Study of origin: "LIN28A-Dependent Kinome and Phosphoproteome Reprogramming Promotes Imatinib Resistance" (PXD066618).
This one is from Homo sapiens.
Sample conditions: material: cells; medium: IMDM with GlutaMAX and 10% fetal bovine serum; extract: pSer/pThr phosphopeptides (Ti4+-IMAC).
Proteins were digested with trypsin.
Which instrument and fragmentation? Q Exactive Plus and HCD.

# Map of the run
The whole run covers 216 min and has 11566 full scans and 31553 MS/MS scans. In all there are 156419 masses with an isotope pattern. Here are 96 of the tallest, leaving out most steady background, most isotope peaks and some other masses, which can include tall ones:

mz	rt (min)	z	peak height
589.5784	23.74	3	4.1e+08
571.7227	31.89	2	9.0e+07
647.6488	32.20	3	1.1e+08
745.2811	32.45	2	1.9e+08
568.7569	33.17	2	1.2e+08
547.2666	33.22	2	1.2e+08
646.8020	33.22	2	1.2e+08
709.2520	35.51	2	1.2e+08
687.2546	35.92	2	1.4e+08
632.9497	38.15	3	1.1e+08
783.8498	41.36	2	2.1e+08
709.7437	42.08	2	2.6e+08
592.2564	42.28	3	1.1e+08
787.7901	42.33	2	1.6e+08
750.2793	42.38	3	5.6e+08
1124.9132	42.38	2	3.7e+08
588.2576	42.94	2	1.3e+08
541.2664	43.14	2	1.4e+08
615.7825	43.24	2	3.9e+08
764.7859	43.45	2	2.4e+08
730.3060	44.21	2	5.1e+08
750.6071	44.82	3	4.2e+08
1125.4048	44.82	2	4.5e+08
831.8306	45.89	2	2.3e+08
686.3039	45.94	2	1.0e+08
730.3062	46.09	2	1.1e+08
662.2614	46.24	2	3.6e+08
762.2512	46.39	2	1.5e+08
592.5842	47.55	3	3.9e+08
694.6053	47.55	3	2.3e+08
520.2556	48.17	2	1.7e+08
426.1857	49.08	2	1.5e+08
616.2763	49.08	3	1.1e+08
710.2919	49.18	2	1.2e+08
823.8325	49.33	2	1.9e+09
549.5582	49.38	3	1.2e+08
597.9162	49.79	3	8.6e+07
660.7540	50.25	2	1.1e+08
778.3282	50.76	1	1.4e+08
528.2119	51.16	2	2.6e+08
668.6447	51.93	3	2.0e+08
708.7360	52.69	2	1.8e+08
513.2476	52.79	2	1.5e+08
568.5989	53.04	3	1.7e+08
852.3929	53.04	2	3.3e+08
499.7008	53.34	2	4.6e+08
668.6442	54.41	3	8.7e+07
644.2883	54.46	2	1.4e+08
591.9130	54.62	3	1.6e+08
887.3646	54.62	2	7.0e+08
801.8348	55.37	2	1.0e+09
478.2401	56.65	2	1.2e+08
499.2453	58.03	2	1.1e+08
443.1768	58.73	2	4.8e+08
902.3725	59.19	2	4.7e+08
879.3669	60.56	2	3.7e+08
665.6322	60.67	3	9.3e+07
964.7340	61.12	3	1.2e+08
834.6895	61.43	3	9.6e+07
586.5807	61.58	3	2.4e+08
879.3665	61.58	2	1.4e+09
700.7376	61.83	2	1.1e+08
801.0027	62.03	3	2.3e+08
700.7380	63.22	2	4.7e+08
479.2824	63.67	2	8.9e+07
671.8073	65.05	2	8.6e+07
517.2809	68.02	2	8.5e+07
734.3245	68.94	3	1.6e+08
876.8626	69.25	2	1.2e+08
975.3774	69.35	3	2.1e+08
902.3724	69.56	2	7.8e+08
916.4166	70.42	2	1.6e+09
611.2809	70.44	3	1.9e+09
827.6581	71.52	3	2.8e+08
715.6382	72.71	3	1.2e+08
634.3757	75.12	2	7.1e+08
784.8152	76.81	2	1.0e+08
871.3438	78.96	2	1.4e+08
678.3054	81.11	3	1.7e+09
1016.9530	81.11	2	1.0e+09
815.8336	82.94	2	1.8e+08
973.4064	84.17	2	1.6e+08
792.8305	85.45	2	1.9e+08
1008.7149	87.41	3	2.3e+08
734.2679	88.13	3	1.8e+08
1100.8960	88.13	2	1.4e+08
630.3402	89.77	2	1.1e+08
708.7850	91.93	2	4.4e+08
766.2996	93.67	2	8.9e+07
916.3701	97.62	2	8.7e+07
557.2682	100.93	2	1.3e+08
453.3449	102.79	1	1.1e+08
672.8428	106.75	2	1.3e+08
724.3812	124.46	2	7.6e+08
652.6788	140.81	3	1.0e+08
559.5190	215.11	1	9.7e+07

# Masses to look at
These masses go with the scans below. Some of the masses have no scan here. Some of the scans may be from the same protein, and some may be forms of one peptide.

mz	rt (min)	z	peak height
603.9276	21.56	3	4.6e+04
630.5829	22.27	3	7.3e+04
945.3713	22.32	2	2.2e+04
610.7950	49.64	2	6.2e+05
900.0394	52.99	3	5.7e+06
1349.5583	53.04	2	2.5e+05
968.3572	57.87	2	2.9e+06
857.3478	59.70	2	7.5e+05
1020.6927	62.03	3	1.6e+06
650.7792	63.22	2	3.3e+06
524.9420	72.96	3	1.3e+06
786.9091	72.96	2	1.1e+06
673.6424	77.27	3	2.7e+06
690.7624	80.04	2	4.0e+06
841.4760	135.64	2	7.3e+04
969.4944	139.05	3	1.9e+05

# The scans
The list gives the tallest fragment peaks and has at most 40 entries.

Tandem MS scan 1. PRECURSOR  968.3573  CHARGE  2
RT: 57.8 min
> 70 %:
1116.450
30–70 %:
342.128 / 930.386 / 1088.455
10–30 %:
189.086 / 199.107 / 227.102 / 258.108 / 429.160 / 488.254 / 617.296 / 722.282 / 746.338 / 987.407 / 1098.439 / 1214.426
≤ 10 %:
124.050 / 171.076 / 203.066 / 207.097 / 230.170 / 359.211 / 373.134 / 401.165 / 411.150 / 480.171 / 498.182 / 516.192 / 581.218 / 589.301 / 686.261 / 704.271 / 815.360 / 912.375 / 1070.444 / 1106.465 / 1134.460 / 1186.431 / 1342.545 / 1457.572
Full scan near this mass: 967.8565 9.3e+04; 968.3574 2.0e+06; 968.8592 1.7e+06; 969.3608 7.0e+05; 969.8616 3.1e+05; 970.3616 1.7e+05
Plausible peptides:
1. [TMT6plex]-EEEES[Phospho]DGEPEDSSTS, probability 0.99
Source protein: DIS3-like exonuclease 2 (DIS3L2, Q8IYB7)
Fragment matches: y2-H2O = 189.086 | int(EP-CO) = 199.107 | int(DS) = 203.066 | y2 = 207.097 | int(EP) = 227.102 | intact tag = 230.170 | int(PED) = 342.128 | b1 = 359.211 | int(PEDS) = 429.160 | b2 = 488.254 | int(PEDSS) = 516.192 | a3 = 589.301 | b3 = 617.296 | y7-H2O = 704.271 | y7 = 722.282 | b4 = 746.338 | b5-H3PO4 = 815.360 | b6-H3PO4 = 930.386 | b7-H3PO4 = 987.407 | b8-H3PO4 = 1116.450 | a8 = 1186.431 | b8 = 1214.426 | b10-H3PO4 = 1342.545 | b11-H3PO4 = 1457.572

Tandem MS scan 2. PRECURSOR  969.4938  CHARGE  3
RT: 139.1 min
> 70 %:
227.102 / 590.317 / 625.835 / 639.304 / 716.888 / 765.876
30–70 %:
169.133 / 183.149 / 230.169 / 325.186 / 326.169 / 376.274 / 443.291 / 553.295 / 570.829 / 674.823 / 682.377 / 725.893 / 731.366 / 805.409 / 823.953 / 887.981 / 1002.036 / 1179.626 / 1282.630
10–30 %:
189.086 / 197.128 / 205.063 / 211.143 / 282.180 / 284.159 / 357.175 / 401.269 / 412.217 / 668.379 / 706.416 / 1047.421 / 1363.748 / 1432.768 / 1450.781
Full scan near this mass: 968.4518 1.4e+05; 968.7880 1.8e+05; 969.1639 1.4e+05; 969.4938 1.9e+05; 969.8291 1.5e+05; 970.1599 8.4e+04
Plausible peptides:
1. [TMT6plex]-S[Phospho]DMNK[TMT6plex]QLTSISEEVMDLAK[TMT6plex], probability 0.40
2. [TMT6plex]-NSEK[TMT6plex]ES[Phospho]TVNSIFQVIRSC[Carbamidomethyl]NR, probability 0.10
3. [TMT6plex]-SDMNK[TMT6plex]QLTS[Phospho]ISEEVMDLAK[TMT6plex], probability 0.05
Source protein: Bifunctional 3'-5' exonuclease/ATP-dependent helicase WRN (WRN, Q14191), if the peptide is right
Fragment matches for the leading candidate: y9++ = 625.835 | y10++ = 682.377 | y11-H2O++ = 716.888 | y11++ = 725.893 | y13-H2O++ = 823.953 | b12-H3PO4++ = 887.981 | b14-H3PO4++ = 1002.036 | y10 = 1363.748 | y11-H2O = 1432.768 | y11 = 1450.781

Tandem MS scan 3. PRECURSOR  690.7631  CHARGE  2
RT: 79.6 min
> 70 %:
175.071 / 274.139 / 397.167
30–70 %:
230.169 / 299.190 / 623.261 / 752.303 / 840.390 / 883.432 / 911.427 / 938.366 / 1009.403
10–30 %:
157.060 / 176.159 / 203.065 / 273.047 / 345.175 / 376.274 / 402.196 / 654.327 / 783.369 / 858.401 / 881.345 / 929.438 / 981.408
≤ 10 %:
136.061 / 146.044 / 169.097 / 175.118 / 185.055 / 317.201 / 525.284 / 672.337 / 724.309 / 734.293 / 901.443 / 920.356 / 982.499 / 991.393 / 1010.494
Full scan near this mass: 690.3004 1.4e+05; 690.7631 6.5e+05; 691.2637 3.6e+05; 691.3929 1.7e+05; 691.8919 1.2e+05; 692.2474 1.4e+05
Plausible peptides:
1. [TMT6plex]-S[Phospho]PEEEGAVS[Phospho]S, probability 0.80
2. [TMT6plex]-S[Phospho]PEEEGAVSS[Phospho], probability 0.20
Same sequence; the site is what is uncertain.
Source protein: Serine/arginine-rich splicing factor 2 (SRSF2, Q01130)
Fragment matches for the leading candidate: y2-H3PO4 = 175.071 | intact tag = 230.169 | y2 = 273.047 | y3-H3PO4 = 274.139 | y4-H3PO4 = 345.175 | b1 = 397.167 | y5-H3PO4 = 402.196 | b3-H3PO4 = 525.284 | b3 = 623.261 | b4-H3PO4 = 654.327 | a4 = 724.309 | b4-H2O = 734.293 | b4 = 752.303 | b5-H3PO4 = 783.369 | b6-H3PO4 = 840.390 | b5 = 881.345 | b7-H3PO4 = 911.427 | b6-H2O = 920.356 | b6 = 938.366 | a7 = 981.408 | b7-H2O = 991.393 | b7 = 1009.403 | b8-H3PO4 = 1010.494

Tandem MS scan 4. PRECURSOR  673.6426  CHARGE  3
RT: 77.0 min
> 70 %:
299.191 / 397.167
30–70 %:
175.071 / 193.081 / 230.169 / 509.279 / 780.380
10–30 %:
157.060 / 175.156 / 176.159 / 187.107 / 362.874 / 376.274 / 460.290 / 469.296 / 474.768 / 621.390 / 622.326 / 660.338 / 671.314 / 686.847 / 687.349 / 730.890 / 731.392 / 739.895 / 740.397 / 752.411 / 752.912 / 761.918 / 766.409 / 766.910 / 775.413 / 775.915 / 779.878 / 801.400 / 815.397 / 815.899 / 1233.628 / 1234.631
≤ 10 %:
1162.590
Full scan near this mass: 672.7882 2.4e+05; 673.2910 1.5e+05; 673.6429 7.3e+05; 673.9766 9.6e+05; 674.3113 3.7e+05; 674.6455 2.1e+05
Plausible peptides:
1. [TMT6plex]-S[Phospho]PPK[TMT6plex]S[Phospho]PEEEGAVSS, probability 0.99
Source protein: Serine/arginine-rich splicing factor 2 (SRSF2, Q01130)
Fragment matches: y2-H2O = 175.071 | y2 = 193.081 | intact tag = 230.169 | b1 = 397.167 | b4++ = 474.768 | b5-H3PO4++ = 509.279 | b7-H3PO4++ = 622.326 | b7++ = 671.314 | b8-H3PO4++ = 686.847 | b8-H3PO4++ iso1 = 687.349 | b10-H3PO4++ = 779.878 | b10-H3PO4++ iso1 = 780.380 | b11-H3PO4++ = 815.397 | b11-H3PO4++ iso1 = 815.899

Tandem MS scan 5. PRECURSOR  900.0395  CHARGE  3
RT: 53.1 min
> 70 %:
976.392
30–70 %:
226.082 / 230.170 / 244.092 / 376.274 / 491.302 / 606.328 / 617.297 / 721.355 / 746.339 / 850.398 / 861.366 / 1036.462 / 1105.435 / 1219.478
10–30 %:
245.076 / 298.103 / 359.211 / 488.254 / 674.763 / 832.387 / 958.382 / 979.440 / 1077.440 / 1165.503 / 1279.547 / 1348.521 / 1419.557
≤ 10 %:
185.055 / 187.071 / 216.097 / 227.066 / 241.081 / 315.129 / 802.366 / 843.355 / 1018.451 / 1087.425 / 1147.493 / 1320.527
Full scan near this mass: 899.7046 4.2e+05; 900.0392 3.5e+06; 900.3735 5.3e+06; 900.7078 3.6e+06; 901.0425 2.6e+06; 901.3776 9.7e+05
Plausible peptides:
1. [TMT6plex]-EEEEDDENEANEGEEDDDK[TMT6plex], probability 0.99
Source protein: Bifunctional 3'-5' exonuclease/ATP-dependent helicase WRN (WRN, Q14191)
Fragment matches: int(EG) = 187.071 | int(EN-CO) = 216.097 | int(EN-H2O) = 226.082 | int(ED-H2O) = 227.066 | intact tag = 230.170 | int(EN) = 244.092 | int(ED) = 245.076 | int(NEA) = 315.129 | b1 = 359.211 | y1 = 376.274 | b2 = 488.254 | y2 = 491.302 | y3 = 606.328 | b3 = 617.297 | y4 = 721.355 | b4 = 746.339 | y5-H2O = 832.387 | b5-H2O = 843.355 | y5 = 850.398 | b5 = 861.366 | b6-H2O = 958.382 | b6 = 976.392 | y6 = 979.440 | y7-H2O = 1018.451 | y7 = 1036.462 | a7 = 1077.440 | b7-H2O = 1087.425 | b7 = 1105.435 | y8-H2O = 1147.493 | y8 = 1165.503 | b8 = 1219.478 | y9 = 1279.547 | a9 = 1320.527 | b9 = 1348.521 | b10 = 1419.557

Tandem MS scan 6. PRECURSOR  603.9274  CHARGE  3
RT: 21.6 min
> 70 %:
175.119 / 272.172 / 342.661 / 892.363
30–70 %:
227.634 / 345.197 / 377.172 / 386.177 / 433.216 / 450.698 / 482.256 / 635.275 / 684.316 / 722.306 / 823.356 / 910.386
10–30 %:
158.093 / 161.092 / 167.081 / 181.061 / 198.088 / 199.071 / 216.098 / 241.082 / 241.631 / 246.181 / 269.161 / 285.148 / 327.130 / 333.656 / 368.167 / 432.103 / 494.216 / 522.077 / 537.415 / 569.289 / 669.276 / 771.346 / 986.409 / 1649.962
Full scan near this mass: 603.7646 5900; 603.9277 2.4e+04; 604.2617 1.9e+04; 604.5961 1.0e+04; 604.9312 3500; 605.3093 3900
Plausible peptides:
1. [TMT6plex]-DHSDSESTSSDNSGR, probability 0.99
Source protein: Lysine-specific demethylase 6A (KDM6A, O15550)
Fragment matches: y1-NH3 = 158.093 | y1 = 175.119 | b2++ = 241.631 | b3++ = 285.148 | b4-H2O++ = 333.656 | b4++ = 342.661 | b1 = 345.197 | b5-H2O++ = 377.172 | b5++ = 386.177 | y4 = 433.216 | b6++ = 450.698 | b2 = 482.256 | b7++ = 494.216 | b3 = 569.289 | y6 = 635.275 | b4 = 684.316 | y7 = 722.306 | b5 = 771.346 | y8 = 823.356 | y9 = 910.386

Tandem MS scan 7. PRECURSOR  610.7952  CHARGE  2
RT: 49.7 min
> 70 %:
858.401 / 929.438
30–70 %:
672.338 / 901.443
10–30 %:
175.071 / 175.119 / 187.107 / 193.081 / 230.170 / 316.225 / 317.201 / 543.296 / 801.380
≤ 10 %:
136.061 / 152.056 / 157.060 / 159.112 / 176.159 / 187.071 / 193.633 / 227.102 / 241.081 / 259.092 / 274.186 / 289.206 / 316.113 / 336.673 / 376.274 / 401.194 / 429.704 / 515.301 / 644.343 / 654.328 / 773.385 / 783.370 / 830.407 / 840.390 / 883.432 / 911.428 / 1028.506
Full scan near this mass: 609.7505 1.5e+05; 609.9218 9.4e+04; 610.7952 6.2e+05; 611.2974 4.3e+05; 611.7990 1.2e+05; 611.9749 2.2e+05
Plausible peptides:
1. [TMT6plex]-SPEEEGAVSS, probability 0.99
Source protein: Serine/arginine-rich splicing factor 2 (SRSF2, Q01130)
Fragment matches: int(VS-CO) = 159.112 | y2-H2O = 175.071 | int(EG) = 187.071 | int(VS) = 187.107 | y2 = 193.081 | int(PE) = 227.102 | intact tag = 230.170 | int(EE-H2O) = 241.081 | int(EE) = 259.092 | a1 = 289.206 | int(EEG) = 316.113 | b1 = 317.201 | a3 = 515.301 | b3 = 543.296 | a4 = 644.343 | b4-H2O = 654.328 | b4 = 672.338 | a5 = 773.385 | b5-H2O = 783.370 | b5 = 801.380 | a6 = 830.407 | b6-H2O = 840.390 | b6 = 858.401 | a7 = 901.443 | b7-H2O = 911.428 | b7 = 929.438 | b8 = 1028.506

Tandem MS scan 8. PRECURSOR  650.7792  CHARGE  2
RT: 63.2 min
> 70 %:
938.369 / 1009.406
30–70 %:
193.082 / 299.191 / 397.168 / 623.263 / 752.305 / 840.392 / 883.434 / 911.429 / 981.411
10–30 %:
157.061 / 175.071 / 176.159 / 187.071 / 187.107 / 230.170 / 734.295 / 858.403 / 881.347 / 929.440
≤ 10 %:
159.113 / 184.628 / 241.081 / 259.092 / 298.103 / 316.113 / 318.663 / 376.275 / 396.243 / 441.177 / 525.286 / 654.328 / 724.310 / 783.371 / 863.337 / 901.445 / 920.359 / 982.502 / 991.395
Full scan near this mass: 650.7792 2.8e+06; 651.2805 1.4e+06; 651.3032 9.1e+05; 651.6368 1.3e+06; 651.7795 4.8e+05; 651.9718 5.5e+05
Against scan 7, the neutral mass is about 79.97 Da heavier. Shared peaks include that scan's y2. Shifted by that mass: scan 7's b1 to 397.168, b3 to 623.263, b4 to 752.305, b5 to 881.347, b6 to 938.369.
Plausible peptides:
1. [TMT6plex]-S[Phospho]PEEEGAVSS, probability 0.99
Source protein: Serine/arginine-rich splicing factor 2 (SRSF2, Q01130)
Fragment matches: int(VS-CO) = 159.113 | y2-H2O = 175.071 | int(EG) = 187.071 | int(VS) = 187.107 | y2 = 193.082 | intact tag = 230.170 | int(EE-H2O) = 241.081 | int(EE) = 259.092 | int(EEG-H2O) = 298.103 | int(EEG) = 316.113 | b2-H3PO4 = 396.243 | b1 = 397.168 | b3-H3PO4 = 525.286 | b3 = 623.263 | b4-H3PO4 = 654.328 | a4 = 724.310 | b4-H2O = 734.295 | b4 = 752.305 | b5-H3PO4 = 783.371 | b6-H3PO4 = 840.392 | b5-H2O = 863.337 | b5 = 881.347 | b7-H3PO4 = 911.429 | b6-H2O = 920.359 | b6 = 938.369 | a7 = 981.411 | b7-H2O = 991.395 | b7 = 1009.406

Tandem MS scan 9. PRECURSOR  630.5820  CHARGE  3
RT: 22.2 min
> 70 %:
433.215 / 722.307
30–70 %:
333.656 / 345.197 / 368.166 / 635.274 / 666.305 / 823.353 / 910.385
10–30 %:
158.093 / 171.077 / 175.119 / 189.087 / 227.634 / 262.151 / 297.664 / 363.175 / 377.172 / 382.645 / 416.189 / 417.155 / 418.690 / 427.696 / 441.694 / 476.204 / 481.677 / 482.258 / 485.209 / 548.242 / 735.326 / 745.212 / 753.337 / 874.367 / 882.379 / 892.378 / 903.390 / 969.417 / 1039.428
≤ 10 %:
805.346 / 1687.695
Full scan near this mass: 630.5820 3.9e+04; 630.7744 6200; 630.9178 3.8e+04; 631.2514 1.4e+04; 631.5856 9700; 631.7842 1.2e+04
Compared with scan 6, this peptide measures about 79.96 Da heavier. Recurring here: scan 6's b1, b2, y1, y4, y6, y7, y8 and y9. Shifted by that mass, divided by the ion's charge: that scan's b4++ to 382.645.
Plausible peptides:
1. [TMT6plex]-DHS[Phospho]DSESTSSDNSGR, probability 0.98
Source protein: Lysine-specific demethylase 6A (KDM6A, O15550)
Fragment matches: y1-NH3 = 158.093 | int(ST-H2O) = 171.077 | y1 = 175.119 | int(ST) = 189.087 | b4-H3PO4++ = 333.656 | b1 = 345.197 | b5-H3PO4++ = 377.172 | b4++ = 382.645 | y4-NH3 = 416.189 | b5-H2O++ = 417.155 | y4 = 433.215 | b6-H3PO4++ = 441.694 | b6-H2O++ = 481.677 | b2 = 482.258 | b7-H3PO4++ = 485.209 | y5 = 548.242 | y6 = 635.274 | b4-H3PO4 = 666.305 | y7 = 722.307 | b5-H3PO4 = 753.337 | y8-H2O = 805.346 | y8 = 823.353 | b6-H3PO4 = 882.379 | y9-H2O = 892.378 | y9 = 910.385 | b7-H3PO4 = 969.417 | y10 = 1039.428

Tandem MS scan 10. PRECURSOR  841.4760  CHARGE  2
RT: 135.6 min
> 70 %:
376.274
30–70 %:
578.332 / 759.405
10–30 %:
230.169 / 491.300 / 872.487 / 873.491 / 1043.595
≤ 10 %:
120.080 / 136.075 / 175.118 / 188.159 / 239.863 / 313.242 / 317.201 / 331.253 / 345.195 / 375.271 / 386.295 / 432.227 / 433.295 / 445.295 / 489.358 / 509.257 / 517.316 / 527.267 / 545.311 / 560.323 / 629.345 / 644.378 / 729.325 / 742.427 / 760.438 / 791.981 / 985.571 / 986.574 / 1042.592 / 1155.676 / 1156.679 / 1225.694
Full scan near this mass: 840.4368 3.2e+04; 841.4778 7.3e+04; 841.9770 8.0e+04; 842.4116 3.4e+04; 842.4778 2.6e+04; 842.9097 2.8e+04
Plausible peptides:
1. [TMT6plex]-DSLVDIIGIC[Trioxidation]K[TMT6plex], probability 0.90
Source protein: Replication protein A 70 kDa DNA-binding subunit (RPA1, P27694)
Fragment matches: intact tag = 230.169 | a1 = 317.201 | b1 = 345.195 | y1 = 376.274 | b2 = 432.227 | y2-H2O = 509.257 | a3 = 517.316 | y2 = 527.267 | b3 = 545.311 | b4 = 644.378 | b5 = 759.405 | b6 = 872.487 | b6 iso1 = 873.491 | b7 = 985.571 | b8 = 1042.592 | b9 = 1155.676

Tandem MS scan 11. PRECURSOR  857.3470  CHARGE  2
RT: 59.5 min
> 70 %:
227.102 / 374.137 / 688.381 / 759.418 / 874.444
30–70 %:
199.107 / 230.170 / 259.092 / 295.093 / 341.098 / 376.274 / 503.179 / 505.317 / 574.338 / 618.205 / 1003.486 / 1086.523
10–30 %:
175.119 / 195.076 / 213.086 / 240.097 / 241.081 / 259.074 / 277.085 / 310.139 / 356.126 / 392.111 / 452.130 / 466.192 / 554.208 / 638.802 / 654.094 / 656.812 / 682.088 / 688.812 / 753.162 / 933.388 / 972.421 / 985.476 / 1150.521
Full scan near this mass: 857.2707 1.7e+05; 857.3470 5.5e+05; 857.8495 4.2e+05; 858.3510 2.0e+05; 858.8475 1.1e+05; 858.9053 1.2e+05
Plausible peptides: no reliable match

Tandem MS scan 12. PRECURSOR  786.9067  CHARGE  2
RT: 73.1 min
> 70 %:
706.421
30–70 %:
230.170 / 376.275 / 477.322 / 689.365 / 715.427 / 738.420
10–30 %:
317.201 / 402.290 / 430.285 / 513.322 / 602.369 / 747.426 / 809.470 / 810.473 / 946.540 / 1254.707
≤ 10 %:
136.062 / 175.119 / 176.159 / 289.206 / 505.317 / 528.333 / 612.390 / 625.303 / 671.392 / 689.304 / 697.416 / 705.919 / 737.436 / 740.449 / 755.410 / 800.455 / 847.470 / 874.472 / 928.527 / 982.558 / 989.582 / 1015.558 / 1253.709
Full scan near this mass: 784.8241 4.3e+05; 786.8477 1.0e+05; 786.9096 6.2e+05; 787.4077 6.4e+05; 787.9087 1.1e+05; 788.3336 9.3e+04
Plausible peptides:
1. [TMT6plex]-SIM[Oxidation]VQS[Phospho]PEK[TMT6plex], probability 0.99
Source protein: Bifunctional 3'-5' exonuclease/ATP-dependent helicase WRN (WRN, Q14191)
Fragment matches: intact tag = 230.170 | a1 = 289.206 | b1 = 317.201 | y1 = 376.275 | a2 = 402.290 | b2 = 430.285 | y2 = 505.317 | b3-CH4SO = 513.322 | y3 = 602.369 | b4-CH4SO = 612.390 | y4-H3PO4 = 671.392 | b5-CH4SO = 740.449

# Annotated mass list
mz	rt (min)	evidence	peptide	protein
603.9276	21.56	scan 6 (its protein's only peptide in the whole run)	[TMT6plex]-DHSDSESTSSDNSGR	KDM6A (rests on one peptide)
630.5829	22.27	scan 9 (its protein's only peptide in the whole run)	[TMT6plex]-DHS[Phospho]DSESTSSDNSGR	KDM6A (rests on one peptide)
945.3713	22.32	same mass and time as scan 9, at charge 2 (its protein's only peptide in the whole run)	[TMT6plex]-DHS[Phospho]DSESTSSDNSGR	KDM6A (rests on one peptide)
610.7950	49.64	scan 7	[TMT6plex]-SPEEEGAVSS	SRSF2
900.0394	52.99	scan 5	[TMT6plex]-EEEEDDENEANEGEEDDDK[TMT6plex]	WRN
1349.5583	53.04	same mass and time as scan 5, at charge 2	[TMT6plex]-EEEEDDENEANEGEEDDDK[TMT6plex]	WRN
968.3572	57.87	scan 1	[TMT6plex]-EEEES[Phospho]DGEPEDSSTS	DIS3L2
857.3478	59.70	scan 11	unknown	-
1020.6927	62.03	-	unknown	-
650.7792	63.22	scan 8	[TMT6plex]-S[Phospho]PEEEGAVSS	SRSF2
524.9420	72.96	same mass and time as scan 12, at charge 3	[TMT6plex]-SIM[Oxidation]VQS[Phospho]PEK[TMT6plex]	WRN
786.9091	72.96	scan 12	[TMT6plex]-SIM[Oxidation]VQS[Phospho]PEK[TMT6plex]	WRN
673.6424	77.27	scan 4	[TMT6plex]-S[Phospho]PPK[TMT6plex]S[Phospho]PEEEGAVSS	SRSF2
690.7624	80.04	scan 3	[TMT6plex]-S[Phospho]PEEEGAVS[Phospho]S (site uncertain)	SRSF2
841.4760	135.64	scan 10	[TMT6plex]-DSLVDIIGIC[Trioxidation]K[TMT6plex]	RPA1
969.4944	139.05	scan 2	[TMT6plex]-S[Phospho]DMNK[TMT6plex]QLTSISEEVMDLAK[TMT6plex] (only a guess)	WRN, if the peptide is right

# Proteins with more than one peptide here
- Scans 3, 4, 7 and 8: 2 peptides of Serine/arginine-rich splicing factor 2 (SRSF2, Q01130). These scans cover residues 208-221 of its 221 residues.
- Scans 5 and 12: 2 peptides of Bifunctional 3'-5' exonuclease/ATP-dependent helicase WRN (WRN, Q14191). These scans cover residues 507-525 and 1128-1136 of its 1432 residues. Scan 2 may belong here too.